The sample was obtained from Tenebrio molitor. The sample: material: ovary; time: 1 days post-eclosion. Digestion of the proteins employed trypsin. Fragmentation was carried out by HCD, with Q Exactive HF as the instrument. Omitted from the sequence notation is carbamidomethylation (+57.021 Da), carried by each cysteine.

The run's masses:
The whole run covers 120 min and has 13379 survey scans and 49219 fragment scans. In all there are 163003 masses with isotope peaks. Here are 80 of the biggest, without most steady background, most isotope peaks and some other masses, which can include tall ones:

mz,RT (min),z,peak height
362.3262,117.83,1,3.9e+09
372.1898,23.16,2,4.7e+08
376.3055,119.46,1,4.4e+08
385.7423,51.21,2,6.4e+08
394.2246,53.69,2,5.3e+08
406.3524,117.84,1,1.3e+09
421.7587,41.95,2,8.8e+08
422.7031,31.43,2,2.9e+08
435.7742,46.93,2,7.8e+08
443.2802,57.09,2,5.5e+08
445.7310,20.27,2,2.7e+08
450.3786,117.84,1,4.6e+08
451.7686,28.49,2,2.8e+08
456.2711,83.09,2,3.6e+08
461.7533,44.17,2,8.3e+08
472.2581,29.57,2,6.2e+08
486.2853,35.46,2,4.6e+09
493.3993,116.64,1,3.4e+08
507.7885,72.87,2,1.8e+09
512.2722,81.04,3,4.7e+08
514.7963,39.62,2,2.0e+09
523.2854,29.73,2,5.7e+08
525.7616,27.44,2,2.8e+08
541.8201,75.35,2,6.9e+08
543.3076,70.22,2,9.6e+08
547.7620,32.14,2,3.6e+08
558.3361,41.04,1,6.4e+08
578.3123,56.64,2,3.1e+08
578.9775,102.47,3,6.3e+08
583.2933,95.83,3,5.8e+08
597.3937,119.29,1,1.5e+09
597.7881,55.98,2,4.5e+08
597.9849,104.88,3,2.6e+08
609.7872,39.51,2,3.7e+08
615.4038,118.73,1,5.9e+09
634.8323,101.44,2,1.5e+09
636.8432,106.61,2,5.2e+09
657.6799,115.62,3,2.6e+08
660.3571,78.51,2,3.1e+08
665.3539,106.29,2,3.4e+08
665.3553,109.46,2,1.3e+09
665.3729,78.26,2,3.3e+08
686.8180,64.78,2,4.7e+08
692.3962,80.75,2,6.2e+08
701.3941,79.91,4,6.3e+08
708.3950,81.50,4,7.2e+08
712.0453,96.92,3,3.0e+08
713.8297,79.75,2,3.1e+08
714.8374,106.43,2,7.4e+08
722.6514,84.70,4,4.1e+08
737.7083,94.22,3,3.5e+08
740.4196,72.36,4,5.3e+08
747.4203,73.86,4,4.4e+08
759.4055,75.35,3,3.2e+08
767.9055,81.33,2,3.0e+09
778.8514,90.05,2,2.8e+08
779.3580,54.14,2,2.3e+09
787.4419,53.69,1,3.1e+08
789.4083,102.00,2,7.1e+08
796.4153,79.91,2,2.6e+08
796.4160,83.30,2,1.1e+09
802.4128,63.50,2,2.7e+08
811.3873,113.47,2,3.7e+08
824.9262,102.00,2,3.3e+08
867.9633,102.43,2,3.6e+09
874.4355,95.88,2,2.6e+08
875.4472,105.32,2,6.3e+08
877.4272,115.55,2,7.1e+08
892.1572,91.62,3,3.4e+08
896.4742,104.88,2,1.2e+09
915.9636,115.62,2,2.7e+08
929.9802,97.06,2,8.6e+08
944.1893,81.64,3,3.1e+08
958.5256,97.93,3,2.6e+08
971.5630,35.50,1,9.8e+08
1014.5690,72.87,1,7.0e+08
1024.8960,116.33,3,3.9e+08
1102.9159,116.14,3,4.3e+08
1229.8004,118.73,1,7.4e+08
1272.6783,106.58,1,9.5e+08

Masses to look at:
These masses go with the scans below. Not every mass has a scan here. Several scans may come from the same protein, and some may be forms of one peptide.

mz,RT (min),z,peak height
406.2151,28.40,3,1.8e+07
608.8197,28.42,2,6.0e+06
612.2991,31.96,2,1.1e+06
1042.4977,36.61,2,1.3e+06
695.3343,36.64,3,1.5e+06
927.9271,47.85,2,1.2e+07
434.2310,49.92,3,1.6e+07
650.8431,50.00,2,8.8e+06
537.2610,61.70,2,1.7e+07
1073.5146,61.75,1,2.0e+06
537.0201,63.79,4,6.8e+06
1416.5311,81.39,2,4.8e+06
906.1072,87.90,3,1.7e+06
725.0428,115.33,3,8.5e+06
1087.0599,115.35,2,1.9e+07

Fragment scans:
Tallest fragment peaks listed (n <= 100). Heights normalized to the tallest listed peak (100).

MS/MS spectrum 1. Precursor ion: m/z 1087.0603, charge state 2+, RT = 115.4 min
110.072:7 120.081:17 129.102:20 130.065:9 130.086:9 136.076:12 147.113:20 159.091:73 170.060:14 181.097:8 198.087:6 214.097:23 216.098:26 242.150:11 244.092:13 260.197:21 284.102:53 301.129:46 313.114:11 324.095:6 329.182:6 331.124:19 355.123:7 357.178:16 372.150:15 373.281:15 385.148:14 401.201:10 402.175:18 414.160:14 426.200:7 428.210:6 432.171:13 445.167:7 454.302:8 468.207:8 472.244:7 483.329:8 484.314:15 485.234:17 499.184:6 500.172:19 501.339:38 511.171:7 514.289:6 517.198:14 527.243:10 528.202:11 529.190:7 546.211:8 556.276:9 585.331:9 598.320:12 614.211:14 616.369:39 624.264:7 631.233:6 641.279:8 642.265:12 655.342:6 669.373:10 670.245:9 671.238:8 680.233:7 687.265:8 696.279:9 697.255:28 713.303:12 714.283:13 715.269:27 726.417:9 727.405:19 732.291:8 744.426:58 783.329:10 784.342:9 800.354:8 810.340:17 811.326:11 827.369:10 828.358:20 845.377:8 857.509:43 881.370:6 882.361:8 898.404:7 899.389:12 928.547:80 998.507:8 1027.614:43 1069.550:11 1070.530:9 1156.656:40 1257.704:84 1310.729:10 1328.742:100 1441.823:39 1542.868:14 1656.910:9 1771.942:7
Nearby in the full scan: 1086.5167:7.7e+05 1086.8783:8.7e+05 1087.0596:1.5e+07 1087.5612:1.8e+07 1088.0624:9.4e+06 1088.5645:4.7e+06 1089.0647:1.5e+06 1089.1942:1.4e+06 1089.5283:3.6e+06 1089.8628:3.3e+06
Top candidate: WNTDNTLATEVAIQDQLLK, confident
Source protein: Voltage-dependent anion-selective channel (GEV33_012899, A0A8J6H801)
Ion assignments: 147.113 y1, 260.197 y2, 373.281 y3, 501.339 y4, 616.369 y5, 744.426 y6, 857.509 y7, 928.547 y8, 1027.614 y9, 1156.656 y10, 1257.704 y11, 1328.742 y12, 1441.823 y13, 1542.868 y14, 1656.910 y15, 1771.942 y16, 301.129 b2, 402.175 b3, 732.291 b6, 845.377 b7, 129.102 y1-18, 130.086 y1-17, 483.329 y4-18, 484.314 y4-17, 726.417 y6-18, 1310.729 y12-18, 284.102 b2-17, 385.148 b3-17, 500.172 b4-17, 714.283 b6-18, 715.269 b6-17, 827.369 b7-18, 828.358 b7-17, 898.404 b8-18, 899.389 b8-17, 198.087 NT-18 internal, 216.098 NT internal, 242.150 IQ internal, 244.092 QD internal, 313.114 NTD-18 internal, 329.182 NTL internal, 331.124 NTD internal, 357.178 IQD internal, 372.150 QDQ internal, 401.201 ATEV internal, 432.171 TDNT internal, 445.167 NTDN internal, 485.234 IQDQ internal, 159.091 Imm-W

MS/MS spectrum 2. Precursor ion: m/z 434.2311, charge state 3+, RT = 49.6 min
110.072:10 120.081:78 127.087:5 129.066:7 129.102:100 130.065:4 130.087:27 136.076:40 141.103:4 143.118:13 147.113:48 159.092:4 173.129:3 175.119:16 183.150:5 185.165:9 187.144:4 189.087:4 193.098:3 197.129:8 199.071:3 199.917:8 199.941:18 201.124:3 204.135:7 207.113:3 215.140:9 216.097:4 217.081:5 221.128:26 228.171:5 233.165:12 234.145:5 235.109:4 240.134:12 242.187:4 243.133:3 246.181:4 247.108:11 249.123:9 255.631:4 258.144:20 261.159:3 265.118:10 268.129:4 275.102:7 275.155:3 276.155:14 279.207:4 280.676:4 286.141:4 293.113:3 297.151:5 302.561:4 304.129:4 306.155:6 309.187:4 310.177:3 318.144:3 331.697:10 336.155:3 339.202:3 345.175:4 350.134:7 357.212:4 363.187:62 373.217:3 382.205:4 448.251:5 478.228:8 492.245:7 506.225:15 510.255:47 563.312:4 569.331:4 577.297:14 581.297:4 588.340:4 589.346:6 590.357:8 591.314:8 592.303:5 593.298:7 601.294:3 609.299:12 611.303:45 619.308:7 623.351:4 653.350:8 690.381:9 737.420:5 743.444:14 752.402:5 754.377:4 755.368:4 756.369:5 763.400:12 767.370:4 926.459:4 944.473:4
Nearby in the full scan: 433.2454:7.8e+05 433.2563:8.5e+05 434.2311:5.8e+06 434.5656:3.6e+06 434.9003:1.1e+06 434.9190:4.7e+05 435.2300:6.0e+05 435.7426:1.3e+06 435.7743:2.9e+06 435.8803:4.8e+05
Top candidate: VKEYGLTFSEK, confident
Source protein: Voltage-dependent anion-selective channel (GEV33_012899, A0A8J6H801)
Ion assignments: 147.113 y1, 276.155 y2, 363.187 y3, 510.255 y4, 255.631 y4^2, 611.303 y5, 306.155 y5^2, 944.473 y8, 228.171 b2, 357.212 b3, 577.297 b5, 690.381 b6, 129.102 y1-18, 130.087 y1-17, 258.144 y2-18, 345.175 y3-18, 492.245 y4-18, 593.298 y5-18, 297.151 y5-18^2, 763.400 y7-18, 382.205 y7-18^2, 926.459 y8-18, 592.303 y10-18^2, 339.202 b3-18, 187.144 LT-28 internal, 189.087 SE-28 internal, 197.129 LT-18 internal, 199.071 SE-18 internal, 207.113 FS-28 internal, 215.140 LT internal, 217.081 SE internal, 221.128 TF-28 internal, 235.109 FS internal, 249.123 TF internal, 265.118 EY-28 internal, 275.102 EY-18 internal, 293.113 EY internal, 318.144 TFS-18 internal, 336.155 TFS internal, 350.134 EYG internal, 478.228 KEYG internal, 120.081 Imm-F, 136.076 Imm-Y

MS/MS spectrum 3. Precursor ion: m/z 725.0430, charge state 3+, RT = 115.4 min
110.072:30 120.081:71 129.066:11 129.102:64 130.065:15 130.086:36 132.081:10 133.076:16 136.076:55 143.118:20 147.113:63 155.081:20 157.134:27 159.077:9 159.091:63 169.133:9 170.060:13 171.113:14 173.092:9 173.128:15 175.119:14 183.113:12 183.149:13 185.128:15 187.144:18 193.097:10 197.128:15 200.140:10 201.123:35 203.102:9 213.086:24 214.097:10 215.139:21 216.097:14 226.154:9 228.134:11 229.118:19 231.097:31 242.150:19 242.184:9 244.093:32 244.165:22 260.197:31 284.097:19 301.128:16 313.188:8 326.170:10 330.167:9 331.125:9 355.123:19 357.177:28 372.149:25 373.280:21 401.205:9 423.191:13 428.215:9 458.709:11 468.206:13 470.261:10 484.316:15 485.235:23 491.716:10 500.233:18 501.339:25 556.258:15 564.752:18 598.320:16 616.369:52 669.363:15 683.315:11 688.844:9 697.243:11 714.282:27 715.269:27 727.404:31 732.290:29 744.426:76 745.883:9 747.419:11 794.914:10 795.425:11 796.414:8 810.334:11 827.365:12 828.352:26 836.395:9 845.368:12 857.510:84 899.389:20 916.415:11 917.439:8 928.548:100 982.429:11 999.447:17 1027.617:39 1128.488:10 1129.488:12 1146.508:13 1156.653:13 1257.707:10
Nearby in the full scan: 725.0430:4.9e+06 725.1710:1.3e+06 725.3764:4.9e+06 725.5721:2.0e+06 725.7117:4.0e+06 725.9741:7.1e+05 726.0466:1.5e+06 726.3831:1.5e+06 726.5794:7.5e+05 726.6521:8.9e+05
Same neutral mass as scan 1, in a different charge state and at about the same time. Shared peaks include scan 1's y4, y5, y6, y7, y8, y9, y10 and y11.
Top candidate: WNTDNTLATEVAIQDQLLK, confident
Source protein: Voltage-dependent anion-selective channel (GEV33_012899, A0A8J6H801)
Ion assignments: 147.113 y1, 260.197 y2, 373.280 y3, 187.144 y3^2, 501.339 y4, 616.369 y5, 744.426 y6, 857.510 y7, 928.548 y8, 1027.617 y9, 1156.653 y10, 1257.707 y11, 301.128 b2, 732.290 b6, 845.368 b7, 916.415 b8, 1146.508 b10, 129.102 y1-18, 130.086 y1-17, 242.184 y2-18, 484.316 y4-17, 727.404 y6-17, 714.282 b6-18, 715.269 b6-17, 827.365 b7-18, 828.352 b7-17, 899.389 b8-17, 999.447 b9-18, 1128.488 b10-18, 1129.488 b10-17, 143.118 VA-28 internal, 155.081 AT-18 internal, 157.134 LA-28 internal, 171.113 VA internal, 173.092 AT internal, 185.128 LA internal, 197.128 TL-18 internal, 201.123 EV-28 internal, 203.102 TE-28 internal, 213.086 TE-18 internal, 215.139 TL internal, 216.097 NT internal, 229.118 EV internal, 231.097 TE internal, 242.150 IQ internal, 244.093 QD internal, 313.188 AIQ internal, 330.167 TEV internal, 331.125 NTD internal, 357.177 IQD internal, 372.149 QDQ internal, 401.205 ATEV internal, 428.215 AIQD internal, 470.261 DQLL internal, 485.235 IQDQ internal, 159.091 Imm-W

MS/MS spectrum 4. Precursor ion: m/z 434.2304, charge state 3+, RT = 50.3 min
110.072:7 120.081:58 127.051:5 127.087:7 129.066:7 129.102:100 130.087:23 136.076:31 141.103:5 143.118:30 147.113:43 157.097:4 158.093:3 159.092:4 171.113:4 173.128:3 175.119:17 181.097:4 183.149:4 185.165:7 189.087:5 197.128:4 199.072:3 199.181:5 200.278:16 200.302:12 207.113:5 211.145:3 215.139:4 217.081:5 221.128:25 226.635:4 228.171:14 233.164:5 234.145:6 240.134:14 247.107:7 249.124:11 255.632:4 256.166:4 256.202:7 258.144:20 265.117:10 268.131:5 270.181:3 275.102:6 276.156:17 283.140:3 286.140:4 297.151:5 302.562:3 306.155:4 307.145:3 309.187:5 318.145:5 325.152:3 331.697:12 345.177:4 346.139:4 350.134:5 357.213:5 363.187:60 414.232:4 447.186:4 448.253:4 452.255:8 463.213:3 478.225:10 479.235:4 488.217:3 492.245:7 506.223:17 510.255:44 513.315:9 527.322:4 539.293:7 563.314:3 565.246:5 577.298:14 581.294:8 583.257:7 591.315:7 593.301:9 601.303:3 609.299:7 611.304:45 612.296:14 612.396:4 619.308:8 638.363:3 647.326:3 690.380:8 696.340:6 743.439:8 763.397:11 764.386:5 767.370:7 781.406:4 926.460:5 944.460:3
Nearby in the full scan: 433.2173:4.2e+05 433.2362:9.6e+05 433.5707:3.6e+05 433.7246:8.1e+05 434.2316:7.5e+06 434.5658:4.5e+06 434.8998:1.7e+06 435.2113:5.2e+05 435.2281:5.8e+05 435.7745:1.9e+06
Same precursor as scan 2. The peaks in common include scan 2's b6, y1, y2, y3, y4, y4^2, y5 and y5^2.
Top candidate: VKEYGLTFSEK, confident
Source protein: Voltage-dependent anion-selective channel (GEV33_012899, A0A8J6H801)
Ion assignments: 147.113 y1, 276.156 y2, 363.187 y3, 510.255 y4, 255.632 y4^2, 611.304 y5, 306.155 y5^2, 781.406 y7, 601.303 y10^2, 228.171 b2, 357.213 b3, 577.298 b5, 690.380 b6, 129.102 y1-18, 130.087 y1-17, 258.144 y2-18, 345.177 y3-18, 492.245 y4-18, 297.151 y5-18^2, 763.397 y7-18, 764.386 y7-17, 926.460 y8-18, 211.145 b2-17, 143.118 GL-28 internal, 171.113 GL internal, 189.087 SE-28 internal, 197.128 LT-18 internal, 199.072 SE-18 internal, 215.139 LT internal, 217.081 SE internal, 221.128 TF-28 internal, 249.124 TF internal, 350.134 EYG internal, 120.081 Imm-F, 136.076 Imm-Y

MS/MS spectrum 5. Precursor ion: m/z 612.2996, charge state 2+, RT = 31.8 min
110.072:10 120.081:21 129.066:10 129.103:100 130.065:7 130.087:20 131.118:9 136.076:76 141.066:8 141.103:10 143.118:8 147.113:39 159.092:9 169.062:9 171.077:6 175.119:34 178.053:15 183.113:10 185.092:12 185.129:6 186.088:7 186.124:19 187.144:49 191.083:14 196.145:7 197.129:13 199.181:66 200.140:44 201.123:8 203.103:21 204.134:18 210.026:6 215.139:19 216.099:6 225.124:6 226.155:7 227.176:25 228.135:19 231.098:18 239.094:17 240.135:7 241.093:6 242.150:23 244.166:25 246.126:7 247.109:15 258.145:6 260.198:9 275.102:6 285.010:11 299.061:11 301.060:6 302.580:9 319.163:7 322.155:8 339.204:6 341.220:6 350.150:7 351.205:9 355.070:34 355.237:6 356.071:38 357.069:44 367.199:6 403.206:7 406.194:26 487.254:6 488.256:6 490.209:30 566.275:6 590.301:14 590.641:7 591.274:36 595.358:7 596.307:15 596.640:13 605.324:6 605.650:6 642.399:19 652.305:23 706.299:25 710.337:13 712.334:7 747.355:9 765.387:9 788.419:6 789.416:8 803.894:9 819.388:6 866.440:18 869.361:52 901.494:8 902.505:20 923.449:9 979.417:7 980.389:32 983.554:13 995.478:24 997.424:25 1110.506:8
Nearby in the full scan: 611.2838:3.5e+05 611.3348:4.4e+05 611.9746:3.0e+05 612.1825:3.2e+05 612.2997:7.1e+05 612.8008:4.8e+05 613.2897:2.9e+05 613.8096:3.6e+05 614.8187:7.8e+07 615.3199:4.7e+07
Top candidate: LLQYDGQSGDK, confident
Source protein: Voltage-dependent anion-selective channel (GEV33_012899, A0A8J6H801)
Ion assignments: 147.113 y1, 319.163 y3, 406.194 y4, 591.274 y6, 706.299 y7, 869.361 y8, 997.424 y9, 1110.506 y10, 227.176 b2, 355.237 b3, 129.103 y1-18, 130.087 y1-17, 979.417 y9-18, 980.389 y9-17, 490.209 y9-18^2, 199.181 a2, 136.076 Imm-Y

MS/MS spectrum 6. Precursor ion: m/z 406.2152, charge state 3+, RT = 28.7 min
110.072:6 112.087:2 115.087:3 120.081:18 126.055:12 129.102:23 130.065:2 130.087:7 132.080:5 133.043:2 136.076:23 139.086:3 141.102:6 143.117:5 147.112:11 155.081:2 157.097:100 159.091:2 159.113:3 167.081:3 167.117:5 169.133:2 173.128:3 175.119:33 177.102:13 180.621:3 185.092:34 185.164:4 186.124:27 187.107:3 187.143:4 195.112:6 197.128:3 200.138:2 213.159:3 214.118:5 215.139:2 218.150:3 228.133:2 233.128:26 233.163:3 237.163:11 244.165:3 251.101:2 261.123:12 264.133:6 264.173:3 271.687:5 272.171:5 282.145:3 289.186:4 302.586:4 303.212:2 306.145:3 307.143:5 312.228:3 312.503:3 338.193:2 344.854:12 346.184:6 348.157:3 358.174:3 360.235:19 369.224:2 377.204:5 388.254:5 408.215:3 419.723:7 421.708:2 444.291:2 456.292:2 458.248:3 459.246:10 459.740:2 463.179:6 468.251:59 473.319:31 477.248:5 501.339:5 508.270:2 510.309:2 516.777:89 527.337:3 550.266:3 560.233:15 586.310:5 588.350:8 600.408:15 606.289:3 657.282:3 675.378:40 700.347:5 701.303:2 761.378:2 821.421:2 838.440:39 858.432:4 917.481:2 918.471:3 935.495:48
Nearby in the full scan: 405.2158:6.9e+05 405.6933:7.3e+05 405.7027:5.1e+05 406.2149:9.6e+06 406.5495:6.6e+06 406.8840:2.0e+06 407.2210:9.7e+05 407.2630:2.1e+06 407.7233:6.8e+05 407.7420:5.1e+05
Top candidate: SPPPYSDLGKR, confident
Source protein: Voltage-dependent anion-selective channel (GEV33_012899, A0A8J6H801)
Ion assignments: 175.119 y1, 303.212 y2, 360.235 y3, 180.621 y3^2, 473.319 y4, 237.163 y4^2, 588.350 y5, 675.378 y6, 338.193 y6^2, 838.440 y7, 419.723 y7^2, 935.495 y8, 468.251 y8^2, 312.503 y8^3, 516.777 y9^2, 344.854 y9^3, 377.204 y10^3, 185.092 b2, 282.145 b3, 456.292 y4-17, 821.421 y7-17, 917.481 y8-18, 918.471 y8-17, 459.246 y8-18^2, 459.740 y8-17^2, 167.081 b2-18, 264.133 b3-18, 157.097 a2, 167.117 PP-28 internal, 186.124 GK internal, 195.112 PP internal, 233.128 PY-28 internal, 251.101 YS internal, 261.123 PY internal, 348.157 PYS internal, 358.174 PPY internal, 463.179 PYSD internal, 560.233 PPYSD internal, 112.087 Imm-R-17, 136.076 Imm-Y

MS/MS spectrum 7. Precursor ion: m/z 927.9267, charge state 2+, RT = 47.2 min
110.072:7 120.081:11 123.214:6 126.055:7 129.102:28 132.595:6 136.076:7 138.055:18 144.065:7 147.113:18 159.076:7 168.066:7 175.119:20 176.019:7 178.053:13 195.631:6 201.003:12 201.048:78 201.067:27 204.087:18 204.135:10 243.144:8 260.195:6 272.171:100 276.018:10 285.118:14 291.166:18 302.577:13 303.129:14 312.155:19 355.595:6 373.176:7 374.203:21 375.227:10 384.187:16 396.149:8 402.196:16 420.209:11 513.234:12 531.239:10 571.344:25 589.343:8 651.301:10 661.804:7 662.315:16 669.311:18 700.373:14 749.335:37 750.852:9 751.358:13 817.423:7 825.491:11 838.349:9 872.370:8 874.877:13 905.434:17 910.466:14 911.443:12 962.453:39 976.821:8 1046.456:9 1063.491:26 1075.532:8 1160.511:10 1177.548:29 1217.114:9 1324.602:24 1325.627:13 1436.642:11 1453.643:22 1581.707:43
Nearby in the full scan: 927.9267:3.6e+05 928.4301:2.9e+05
Top candidate: TGSGVEFNTGGVSNQESGK, confident
Source protein: Voltage-dependent anion-selective channel (GEV33_012899, A0A8J6H801)
Ion assignments: 147.113 y1, 204.135 y2, 291.166 y3, 420.209 y4, 662.315 y6, 749.335 y7, 905.434 y9, 962.453 y10, 1063.491 y11, 1177.548 y12, 1324.602 y13, 1453.643 y14, 159.076 b2, 303.129 b4, 402.196 b5, 531.239 b6, 129.102 y1-18, 1046.456 y11-17, 1160.511 y12-17, 1436.642 y14-17, 285.118 b4-18, 384.187 b5-18, 513.234 b6-18, 374.203 a5, 120.081 Imm-F

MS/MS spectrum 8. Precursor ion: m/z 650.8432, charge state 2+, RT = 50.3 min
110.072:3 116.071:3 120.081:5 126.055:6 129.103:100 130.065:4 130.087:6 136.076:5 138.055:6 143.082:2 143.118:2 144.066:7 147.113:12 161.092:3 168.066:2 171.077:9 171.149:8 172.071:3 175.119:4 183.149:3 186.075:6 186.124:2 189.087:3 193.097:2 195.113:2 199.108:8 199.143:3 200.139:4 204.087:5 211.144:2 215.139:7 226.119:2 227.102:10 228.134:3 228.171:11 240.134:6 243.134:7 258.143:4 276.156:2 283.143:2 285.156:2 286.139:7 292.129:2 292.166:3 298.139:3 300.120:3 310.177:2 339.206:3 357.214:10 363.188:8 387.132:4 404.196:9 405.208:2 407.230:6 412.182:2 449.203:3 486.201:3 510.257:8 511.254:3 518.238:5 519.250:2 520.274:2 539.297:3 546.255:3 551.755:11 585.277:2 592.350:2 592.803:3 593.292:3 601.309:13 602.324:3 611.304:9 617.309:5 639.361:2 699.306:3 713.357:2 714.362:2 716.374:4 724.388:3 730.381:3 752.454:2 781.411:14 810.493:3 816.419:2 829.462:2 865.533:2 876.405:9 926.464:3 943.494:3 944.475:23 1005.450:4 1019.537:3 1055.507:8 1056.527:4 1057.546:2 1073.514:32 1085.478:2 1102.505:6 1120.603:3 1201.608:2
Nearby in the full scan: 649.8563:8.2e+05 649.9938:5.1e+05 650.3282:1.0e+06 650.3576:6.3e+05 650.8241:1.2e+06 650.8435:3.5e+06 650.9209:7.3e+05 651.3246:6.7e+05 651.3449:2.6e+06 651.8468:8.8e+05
Same neutral mass as scan 2, in a different charge state. Shared peaks include that scan's b2, b3, y1, y2, y3, y4, y5 and y8.
Top candidate: VKEYGLTFSEK, confident
Source protein: Voltage-dependent anion-selective channel (GEV33_012899, A0A8J6H801)
Ion assignments: 147.113 y1, 276.156 y2, 363.188 y3, 510.257 y4, 611.304 y5, 724.388 y6, 781.411 y7, 944.475 y8, 1073.514 y9, 1201.608 y10, 601.309 y10^2, 228.171 b2, 357.214 b3, 520.274 b4, 129.103 y1-18, 130.087 y1-17, 258.143 y2-18, 593.292 y5-18, 926.464 y8-18, 1055.507 y9-18, 211.144 b2-17, 339.206 b3-18, 120.081 Imm-F, 136.076 Imm-Y

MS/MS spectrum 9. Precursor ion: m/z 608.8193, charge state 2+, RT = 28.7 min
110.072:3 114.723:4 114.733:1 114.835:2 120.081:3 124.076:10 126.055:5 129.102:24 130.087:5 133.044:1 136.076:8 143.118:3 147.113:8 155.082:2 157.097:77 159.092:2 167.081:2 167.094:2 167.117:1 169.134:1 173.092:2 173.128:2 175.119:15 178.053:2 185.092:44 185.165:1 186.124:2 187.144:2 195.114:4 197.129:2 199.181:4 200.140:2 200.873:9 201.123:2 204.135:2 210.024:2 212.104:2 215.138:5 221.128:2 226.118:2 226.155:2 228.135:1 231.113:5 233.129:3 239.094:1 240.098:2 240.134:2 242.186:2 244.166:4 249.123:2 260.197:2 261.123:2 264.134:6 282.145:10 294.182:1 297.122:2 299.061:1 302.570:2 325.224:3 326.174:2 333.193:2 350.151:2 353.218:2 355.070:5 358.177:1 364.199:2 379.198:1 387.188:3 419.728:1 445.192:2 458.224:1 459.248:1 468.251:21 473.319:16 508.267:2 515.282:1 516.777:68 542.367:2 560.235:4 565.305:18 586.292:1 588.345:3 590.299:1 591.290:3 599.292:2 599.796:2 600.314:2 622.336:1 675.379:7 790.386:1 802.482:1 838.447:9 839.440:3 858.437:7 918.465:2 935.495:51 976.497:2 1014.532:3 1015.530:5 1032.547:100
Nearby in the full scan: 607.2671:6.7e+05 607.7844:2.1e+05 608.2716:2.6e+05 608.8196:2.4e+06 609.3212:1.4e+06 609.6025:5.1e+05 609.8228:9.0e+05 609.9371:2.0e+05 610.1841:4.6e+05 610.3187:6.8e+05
Same neutral mass as scan 6, at another charge and at about the same time. Recurring here: scan 6's y4, y5, y6, y7, y7^2, y8, y8^2 and y9^2.
Top candidate: SPPPYSDLGKR, confident
Source protein: Voltage-dependent anion-selective channel (GEV33_012899, A0A8J6H801)
Ion assignments: 175.119 y1, 473.319 y4, 588.345 y5, 675.379 y6, 838.447 y7, 419.728 y7^2, 935.495 y8, 468.251 y8^2, 1032.547 y9, 516.777 y9^2, 565.305 y10^2, 185.092 b2, 282.145 b3, 379.198 b4, 918.465 y8-17, 459.248 y8-18^2, 1014.532 y9-18, 1015.530 y9-17, 508.267 y9-17^2, 167.081 b2-18, 264.134 b3-18, 157.097 a2, 167.117 PP-28 internal, 186.124 GK internal, 195.114 PP internal, 233.129 PY-28 internal, 261.123 PY internal, 358.177 PPY internal, 560.235 PPYSD internal, 136.076 Imm-Y

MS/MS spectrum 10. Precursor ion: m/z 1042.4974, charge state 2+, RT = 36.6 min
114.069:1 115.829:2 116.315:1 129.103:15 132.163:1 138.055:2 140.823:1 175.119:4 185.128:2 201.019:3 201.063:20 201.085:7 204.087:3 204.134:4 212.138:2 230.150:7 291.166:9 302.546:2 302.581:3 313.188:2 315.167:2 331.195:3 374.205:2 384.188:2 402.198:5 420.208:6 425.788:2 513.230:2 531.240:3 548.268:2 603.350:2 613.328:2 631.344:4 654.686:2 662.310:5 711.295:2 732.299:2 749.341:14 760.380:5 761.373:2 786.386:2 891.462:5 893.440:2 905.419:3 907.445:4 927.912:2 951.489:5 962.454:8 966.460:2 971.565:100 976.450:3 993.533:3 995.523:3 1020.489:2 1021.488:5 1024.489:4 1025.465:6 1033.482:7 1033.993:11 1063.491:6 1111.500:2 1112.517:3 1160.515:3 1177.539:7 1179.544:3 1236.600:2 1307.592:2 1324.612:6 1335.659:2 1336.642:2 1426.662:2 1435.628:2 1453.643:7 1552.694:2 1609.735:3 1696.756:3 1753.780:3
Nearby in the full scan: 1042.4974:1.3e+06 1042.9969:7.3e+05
Compared with scan 7, this peptide measures about 229.14 Da heavier. The peaks in common include that scan's y6, y7, y9, y10, y11, y12, y13 and y14. Moved by the same mass: scan 7's b5 to 631.344 (b7 here), b6 to 760.380 (b8 here).
Top candidate: TKTGSGVEFNTGGVSNQESGK, confident
Source protein: Voltage-dependent anion-selective channel (GEV33_012899, A0A8J6H801)
Ion assignments: 204.134 y2, 291.166 y3, 420.208 y4, 548.268 y5, 662.310 y6, 749.341 y7, 905.419 y9, 962.454 y10, 1063.491 y11, 1177.539 y12, 1324.612 y13, 1453.643 y14, 1552.694 y15, 1609.735 y16, 1696.756 y17, 1753.780 y18, 927.912 y19^2, 230.150 b2, 331.195 b3, 631.344 b7, 760.380 b8, 907.445 b9, 1021.488 b10, 1179.544 b12, 1236.600 b13, 1335.659 b14, 129.103 y1-18, 402.198 y4-18, 531.240 y5-17, 1160.515 y12-17, 1307.592 y13-17, 1435.628 y14-18, 212.138 b2-18, 313.188 b3-18, 613.328 b7-18, 1033.482 precursor-18^2, 1033.993 precursor-17^2, 315.167 TGGV internal

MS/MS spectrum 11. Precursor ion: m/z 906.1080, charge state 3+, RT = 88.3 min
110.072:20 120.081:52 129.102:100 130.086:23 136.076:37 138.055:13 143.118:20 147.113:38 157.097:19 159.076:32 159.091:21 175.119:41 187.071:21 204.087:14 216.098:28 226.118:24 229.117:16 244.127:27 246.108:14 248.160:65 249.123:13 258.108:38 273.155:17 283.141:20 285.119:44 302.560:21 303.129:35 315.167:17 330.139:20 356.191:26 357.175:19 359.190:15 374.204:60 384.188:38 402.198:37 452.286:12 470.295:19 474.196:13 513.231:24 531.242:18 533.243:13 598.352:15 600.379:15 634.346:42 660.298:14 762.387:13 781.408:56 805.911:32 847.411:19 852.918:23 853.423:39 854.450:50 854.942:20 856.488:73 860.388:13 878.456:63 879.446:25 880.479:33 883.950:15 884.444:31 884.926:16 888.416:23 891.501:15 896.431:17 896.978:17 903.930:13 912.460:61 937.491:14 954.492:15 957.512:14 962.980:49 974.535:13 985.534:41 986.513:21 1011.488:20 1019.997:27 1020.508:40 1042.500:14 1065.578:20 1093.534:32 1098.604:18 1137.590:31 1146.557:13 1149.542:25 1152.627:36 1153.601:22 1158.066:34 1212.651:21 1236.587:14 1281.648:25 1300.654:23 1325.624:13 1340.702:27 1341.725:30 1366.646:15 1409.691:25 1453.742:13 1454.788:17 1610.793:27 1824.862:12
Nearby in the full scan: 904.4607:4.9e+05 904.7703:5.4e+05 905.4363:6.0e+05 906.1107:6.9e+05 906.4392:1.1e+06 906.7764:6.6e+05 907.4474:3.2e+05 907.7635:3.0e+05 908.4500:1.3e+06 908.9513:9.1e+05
Compared with scan 7, this peptide measures about 861.46 Da heavier. The peaks in common include scan 7's b2, b4, b5, b6 and y1. Moved by the same mass: that scan's y2 to 1065.578 (y10 here), y3 to 1152.627 (y11 here), y4 to 1281.648 (y12 here), y7 to 1610.793 (y15 here).
Top candidate: TGSGVEFNTGGVSNQESGKVFGSLETK, confident
Source protein: Voltage-dependent anion-selective channel (GEV33_012899, A0A8J6H801)
Ion assignments: 147.113 y1, 248.160 y2, 634.346 y6, 781.408 y7, 880.479 y8, 1065.578 y10, 1152.627 y11, 1281.648 y12, 762.387 y14^2, 1610.793 y15, 805.911 y15^2, 883.950 y17^2, 912.460 y18^2, 962.980 y19^2, 1019.997 y20^2, 1093.534 y21^2, 1158.066 y22^2, 159.076 b2, 246.108 b3, 303.129 b4, 402.198 b5, 531.242 b6, 129.102 y1-18, 130.086 y1-17, 359.190 y3-18, 903.930 y18-17^2, 1011.488 y20-17^2, 1149.542 y22-17^2, 285.119 b4-18, 384.188 b5-18, 513.231 b6-18, 660.298 b7-18, 374.204 a5, 216.098 TGG internal, 226.118 SGV-18 internal, 244.127 SGV internal, 273.155 SGK internal, 315.167 TGGV internal, 330.139 SNQ internal, 120.081 Imm-F, 884.444 y17^2 13C

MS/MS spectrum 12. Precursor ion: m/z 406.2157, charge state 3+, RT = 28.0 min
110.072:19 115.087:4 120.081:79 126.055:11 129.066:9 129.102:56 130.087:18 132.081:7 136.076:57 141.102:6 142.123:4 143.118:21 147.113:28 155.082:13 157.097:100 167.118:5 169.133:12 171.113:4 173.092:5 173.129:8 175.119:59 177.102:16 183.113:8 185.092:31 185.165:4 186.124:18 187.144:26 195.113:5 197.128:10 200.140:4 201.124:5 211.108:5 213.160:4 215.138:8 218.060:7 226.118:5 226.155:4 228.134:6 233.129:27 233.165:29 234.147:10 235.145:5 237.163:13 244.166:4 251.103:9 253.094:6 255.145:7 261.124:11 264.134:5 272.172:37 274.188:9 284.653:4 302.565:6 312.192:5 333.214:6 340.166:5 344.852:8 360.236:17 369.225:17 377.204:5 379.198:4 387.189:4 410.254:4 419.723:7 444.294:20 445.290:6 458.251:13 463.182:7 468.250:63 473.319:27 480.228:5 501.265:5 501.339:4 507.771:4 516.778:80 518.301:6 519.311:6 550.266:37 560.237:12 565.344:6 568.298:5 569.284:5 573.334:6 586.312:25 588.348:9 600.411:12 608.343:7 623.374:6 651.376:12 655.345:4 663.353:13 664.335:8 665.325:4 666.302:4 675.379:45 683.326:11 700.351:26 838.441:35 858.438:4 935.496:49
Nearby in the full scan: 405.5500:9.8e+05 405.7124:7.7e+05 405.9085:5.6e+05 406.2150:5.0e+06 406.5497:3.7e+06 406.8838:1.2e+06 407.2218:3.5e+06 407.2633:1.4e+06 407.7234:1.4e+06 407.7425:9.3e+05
Same neutral mass as scan 9, in a different charge state. Shared peaks include that scan's y4, y5, y6, y7, y7^2, y8, y8^2 and y9^2.
Top candidate: SPPPYSDLGKR, confident
Source protein: Voltage-dependent anion-selective channel (GEV33_012899, A0A8J6H801)
Ion assignments: 175.119 y1, 360.236 y3, 473.319 y4, 237.163 y4^2, 588.348 y5, 675.379 y6, 838.441 y7, 419.723 y7^2, 935.496 y8, 468.250 y8^2, 516.778 y9^2, 344.852 y9^3, 377.204 y10^3, 185.092 b2, 379.198 b4, 507.771 y9-18^2, 264.134 b3-18, 157.097 a2, 463.182 PYSD internal, 560.237 PPYSD internal, 136.076 Imm-Y

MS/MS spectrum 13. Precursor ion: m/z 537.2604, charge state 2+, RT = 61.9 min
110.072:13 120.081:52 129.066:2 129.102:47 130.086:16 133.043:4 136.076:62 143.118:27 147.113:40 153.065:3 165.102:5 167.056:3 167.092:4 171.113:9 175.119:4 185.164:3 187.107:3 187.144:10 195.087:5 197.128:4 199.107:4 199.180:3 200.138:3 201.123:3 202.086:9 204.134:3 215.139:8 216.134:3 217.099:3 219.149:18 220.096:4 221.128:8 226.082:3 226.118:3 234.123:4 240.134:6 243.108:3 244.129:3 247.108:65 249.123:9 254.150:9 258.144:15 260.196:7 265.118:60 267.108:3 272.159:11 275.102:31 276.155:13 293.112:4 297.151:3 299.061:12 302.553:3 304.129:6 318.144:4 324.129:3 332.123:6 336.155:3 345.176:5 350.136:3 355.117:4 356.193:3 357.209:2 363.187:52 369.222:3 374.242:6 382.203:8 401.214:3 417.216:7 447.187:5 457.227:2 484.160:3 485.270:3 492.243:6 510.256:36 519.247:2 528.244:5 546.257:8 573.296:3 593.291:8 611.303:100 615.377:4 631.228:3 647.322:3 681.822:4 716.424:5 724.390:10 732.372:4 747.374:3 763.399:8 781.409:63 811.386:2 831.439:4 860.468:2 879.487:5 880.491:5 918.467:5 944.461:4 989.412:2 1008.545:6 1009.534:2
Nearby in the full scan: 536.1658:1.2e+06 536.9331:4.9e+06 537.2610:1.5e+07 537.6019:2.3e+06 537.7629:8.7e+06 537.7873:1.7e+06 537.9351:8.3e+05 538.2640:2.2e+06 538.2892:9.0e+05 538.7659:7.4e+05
Against scan 4, this peptide measures about 227.16 Da lighter. Shared peaks include that scan's y1, y2, y3, y4, y5 and y7. Moved by the same mass: that scan's b5 to 350.136 (b3 here).
Top candidate: EYGLTFSEK, confident
Source protein: Voltage-dependent anion-selective channel (GEV33_012899, A0A8J6H801)
Ion assignments: 147.113 y1, 276.155 y2, 363.187 y3, 510.256 y4, 611.303 y5, 724.390 y6, 781.409 y7, 293.112 b2, 350.136 b3, 129.102 y1-18, 130.086 y1-17, 258.144 y2-18, 345.176 y3-18, 492.243 y4-18, 593.291 y5-18, 297.151 y5-18^2, 763.399 y7-18, 382.203 y7-18^2, 275.102 b2-18, 332.123 b3-18, 546.257 b5-18, 265.118 a2, 143.118 GL-28 internal, 171.113 GL internal, 187.144 LT-28 internal, 197.128 LT-18 internal, 215.139 LT internal, 221.128 TF-28 internal, 249.123 TF internal, 254.150 GLT-18 internal, 272.159 GLT internal, 318.144 TFS-18 internal, 336.155 TFS internal, 120.081 Imm-F, 136.076 Imm-Y

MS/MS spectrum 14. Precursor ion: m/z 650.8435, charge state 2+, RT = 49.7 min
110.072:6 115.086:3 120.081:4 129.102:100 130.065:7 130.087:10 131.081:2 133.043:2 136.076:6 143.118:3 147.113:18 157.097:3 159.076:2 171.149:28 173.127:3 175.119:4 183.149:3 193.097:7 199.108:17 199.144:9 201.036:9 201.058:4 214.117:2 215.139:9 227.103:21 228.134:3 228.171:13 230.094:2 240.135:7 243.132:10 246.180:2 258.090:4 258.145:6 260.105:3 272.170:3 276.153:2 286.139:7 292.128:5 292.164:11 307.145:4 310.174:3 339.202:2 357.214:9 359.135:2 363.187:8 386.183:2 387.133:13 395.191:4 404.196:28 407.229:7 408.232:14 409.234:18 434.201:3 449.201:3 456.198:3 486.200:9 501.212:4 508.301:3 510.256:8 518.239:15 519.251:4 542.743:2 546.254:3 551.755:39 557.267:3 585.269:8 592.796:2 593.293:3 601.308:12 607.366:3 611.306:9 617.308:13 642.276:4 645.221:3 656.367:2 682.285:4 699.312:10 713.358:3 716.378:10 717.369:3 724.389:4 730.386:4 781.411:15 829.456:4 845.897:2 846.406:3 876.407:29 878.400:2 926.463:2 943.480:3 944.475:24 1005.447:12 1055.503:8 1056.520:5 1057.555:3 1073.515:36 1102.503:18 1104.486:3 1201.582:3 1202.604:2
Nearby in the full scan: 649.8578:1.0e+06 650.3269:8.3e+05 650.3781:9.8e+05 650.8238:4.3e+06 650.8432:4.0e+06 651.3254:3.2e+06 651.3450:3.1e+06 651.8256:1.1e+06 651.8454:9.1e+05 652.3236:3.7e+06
The same precursor as scan 8. Recurring here: scan 8's y3, y4, y5, y6, y7, y8, y9 and y10^2.
Top candidate: VKEYGLTFSEK, confident
Source protein: Voltage-dependent anion-selective channel (GEV33_012899, A0A8J6H801)
Ion assignments: 147.113 y1, 276.153 y2, 363.187 y3, 510.256 y4, 611.306 y5, 724.389 y6, 781.411 y7, 944.475 y8, 1073.515 y9, 601.308 y10^2, 228.171 b2, 357.214 b3, 129.102 y1-18, 130.087 y1-17, 258.145 y2-18, 593.293 y5-18, 926.463 y8-18, 1055.503 y9-18, 592.796 y10-17^2, 339.202 b3-18, 120.081 Imm-F, 136.076 Imm-Y
Likely co-fragmented peptide: VVPECVVNPCK [z=2] - 199.144 b2, 307.145 y2, 404.196 y3, 518.239 y4, 585.269 b5, 617.308 y5, 716.378 y6, 876.407 y7, 1005.447 y8, 1102.503 y9

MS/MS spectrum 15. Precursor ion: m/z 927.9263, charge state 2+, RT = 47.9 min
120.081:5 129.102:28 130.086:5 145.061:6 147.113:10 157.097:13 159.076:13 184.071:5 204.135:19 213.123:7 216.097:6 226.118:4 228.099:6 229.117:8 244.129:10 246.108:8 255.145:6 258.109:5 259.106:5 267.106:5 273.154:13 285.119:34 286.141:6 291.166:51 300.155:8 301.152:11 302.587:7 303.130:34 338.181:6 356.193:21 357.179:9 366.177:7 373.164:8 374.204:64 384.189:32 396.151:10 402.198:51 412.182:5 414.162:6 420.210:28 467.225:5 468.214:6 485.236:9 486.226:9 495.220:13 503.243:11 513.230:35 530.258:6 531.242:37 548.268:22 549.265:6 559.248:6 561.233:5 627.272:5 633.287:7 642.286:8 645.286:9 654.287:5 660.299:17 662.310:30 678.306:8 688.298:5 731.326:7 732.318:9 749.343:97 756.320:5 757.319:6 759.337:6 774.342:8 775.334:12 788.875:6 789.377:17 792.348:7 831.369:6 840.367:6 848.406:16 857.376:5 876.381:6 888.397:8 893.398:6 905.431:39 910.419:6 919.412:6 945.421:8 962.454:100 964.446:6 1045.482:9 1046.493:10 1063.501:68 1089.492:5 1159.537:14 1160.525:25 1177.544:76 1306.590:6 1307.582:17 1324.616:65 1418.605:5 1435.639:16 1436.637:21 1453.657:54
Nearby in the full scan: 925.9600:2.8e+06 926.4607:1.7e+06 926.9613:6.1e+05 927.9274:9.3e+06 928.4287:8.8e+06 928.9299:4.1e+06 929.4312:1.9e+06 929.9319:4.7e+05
Same precursor as scan 7. Shared peaks include that scan's y6, y7, y9, y10, y11, y12, y13 and y14.
Top candidate: TGSGVEFNTGGVSNQESGK, confident
Source protein: Voltage-dependent anion-selective channel (GEV33_012899, A0A8J6H801)
Ion assignments: 147.113 y1, 204.135 y2, 291.166 y3, 420.210 y4, 548.268 y5, 662.310 y6, 749.343 y7, 848.406 y8, 905.431 y9, 962.454 y10, 1063.501 y11, 1177.544 y12, 1324.616 y13, 1453.657 y14, 159.076 b2, 246.108 b3, 303.130 b4, 402.198 b5, 531.242 b6, 678.306 b7, 792.348 b8, 893.398 b9, 1307.582 b14, 1435.639 b15, 129.102 y1-18, 130.086 y1-17, 273.154 y3-18, 530.258 y5-18, 645.286 y6-17, 731.326 y7-18, 732.318 y7-17, 945.421 y10-17, 1045.482 y11-18, 1159.537 y12-18, 1160.525 y12-17, 1306.590 y13-18, 1436.637 y14-17, 228.099 b3-18, 285.119 b4-18, 384.189 b5-18, 513.230 b6-18, 660.299 b7-18, 774.342 b8-18, 876.381 b9-17, 1089.492 b12-17, 374.204 a5, 503.243 a6, 919.412 precursor-17^2, 145.061 GS internal, 157.097 GV internal, 216.097 NT internal, 226.118 SGV-18 internal, 229.117 VE internal, 244.129 SGV internal, 258.109 QE internal, 286.141 GVE internal, 301.152 VSN internal, 120.081 Imm-F, 1046.493 y11-18 13C

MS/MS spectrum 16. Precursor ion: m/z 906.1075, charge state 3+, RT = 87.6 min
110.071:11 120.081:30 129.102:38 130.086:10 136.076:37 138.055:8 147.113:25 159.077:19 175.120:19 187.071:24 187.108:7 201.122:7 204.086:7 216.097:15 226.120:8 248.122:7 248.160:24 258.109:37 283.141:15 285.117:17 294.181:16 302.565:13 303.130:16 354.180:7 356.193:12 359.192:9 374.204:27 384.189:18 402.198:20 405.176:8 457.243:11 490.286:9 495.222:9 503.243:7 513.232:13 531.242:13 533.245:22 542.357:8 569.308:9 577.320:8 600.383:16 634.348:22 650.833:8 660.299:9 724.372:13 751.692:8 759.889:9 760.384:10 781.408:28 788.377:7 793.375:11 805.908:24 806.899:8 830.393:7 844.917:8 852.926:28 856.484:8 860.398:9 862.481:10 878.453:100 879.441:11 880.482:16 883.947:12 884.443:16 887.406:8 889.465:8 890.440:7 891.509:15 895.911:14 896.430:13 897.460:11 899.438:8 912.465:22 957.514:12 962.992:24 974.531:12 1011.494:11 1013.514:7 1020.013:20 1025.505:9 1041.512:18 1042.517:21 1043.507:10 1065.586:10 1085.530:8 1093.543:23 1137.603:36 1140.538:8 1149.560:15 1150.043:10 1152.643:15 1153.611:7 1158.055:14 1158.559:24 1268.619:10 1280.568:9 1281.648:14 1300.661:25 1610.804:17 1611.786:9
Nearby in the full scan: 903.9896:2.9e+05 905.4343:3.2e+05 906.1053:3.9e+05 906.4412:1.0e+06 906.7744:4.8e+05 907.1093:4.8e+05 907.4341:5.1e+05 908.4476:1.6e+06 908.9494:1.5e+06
Same precursor as scan 11. Recurring here: that scan's y15, y15^2, y17^2, y18^2, y19^2, y20^2, y21^2 and y22^2.
Top candidate: TGSGVEFNTGGVSNQESGKVFGSLETK, confident
Source protein: Voltage-dependent anion-selective channel (GEV33_012899, A0A8J6H801)
Ion assignments: 147.113 y1, 248.160 y2, 490.286 y4, 577.320 y5, 634.348 y6, 781.408 y7, 880.482 y8, 1065.586 y10, 1152.643 y11, 1281.648 y12, 1610.804 y15, 805.908 y15^2, 883.947 y17^2, 912.465 y18^2, 962.992 y19^2, 1020.013 y20^2, 1093.543 y21^2, 1158.055 y22^2, 159.077 b2, 303.130 b4, 402.198 b5, 531.242 b6, 129.102 y1-18, 130.086 y1-17, 359.192 y3-18, 862.481 y8-18, 1011.494 y20-17^2, 1149.560 y22-17^2, 285.117 b4-18, 384.189 b5-18, 513.232 b6-18, 660.299 b7-18, 374.204 a5, 503.243 a6, 216.097 TGG internal, 120.081 Imm-F, 884.443 y17^2 13C, 1158.559 y22^2 13C

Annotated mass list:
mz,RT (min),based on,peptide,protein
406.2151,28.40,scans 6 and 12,SPPPYSDLGKR,Voltage-dependent anion-selective channel (A0A8J6H801)
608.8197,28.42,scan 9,SPPPYSDLGKR,Voltage-dependent anion-selective channel (A0A8J6H801)
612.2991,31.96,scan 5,LLQYDGQSGDK,Voltage-dependent anion-selective channel (A0A8J6H801)
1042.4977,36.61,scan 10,TKTGSGVEFNTGGVSNQESGK,Voltage-dependent anion-selective channel (A0A8J6H801)
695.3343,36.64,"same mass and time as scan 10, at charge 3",TKTGSGVEFNTGGVSNQESGK,Voltage-dependent anion-selective channel (A0A8J6H801)
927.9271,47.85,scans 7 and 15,TGSGVEFNTGGVSNQESGK,Voltage-dependent anion-selective channel (A0A8J6H801)
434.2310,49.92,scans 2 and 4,VKEYGLTFSEK,Voltage-dependent anion-selective channel (A0A8J6H801)
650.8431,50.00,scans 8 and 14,VKEYGLTFSEK,Voltage-dependent anion-selective channel (A0A8J6H801)
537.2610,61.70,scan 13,EYGLTFSEK,Voltage-dependent anion-selective channel (A0A8J6H801)
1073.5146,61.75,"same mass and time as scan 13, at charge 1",EYGLTFSEK,Voltage-dependent anion-selective channel (A0A8J6H801)
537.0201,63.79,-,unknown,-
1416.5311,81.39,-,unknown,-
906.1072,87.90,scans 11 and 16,TGSGVEFNTGGVSNQESGKVFGSLETK,Voltage-dependent anion-selective channel (A0A8J6H801)
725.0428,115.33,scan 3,WNTDNTLATEVAIQDQLLK,Voltage-dependent anion-selective channel (A0A8J6H801)
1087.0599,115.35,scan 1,WNTDNTLATEVAIQDQLLK,Voltage-dependent anion-selective channel (A0A8J6H801)

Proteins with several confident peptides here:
- Scans 1, 2, 3, 4, 5, 6, 7, 8, 9, 10, 11, 12, 13, 14, 15 and 16: 8 peptides of Voltage-dependent anion-selective channel (GEV33_012899, A0A8J6H801). These scans cover residues 34-44, 123-133, 153-181 and 184-213 of its 406 residues.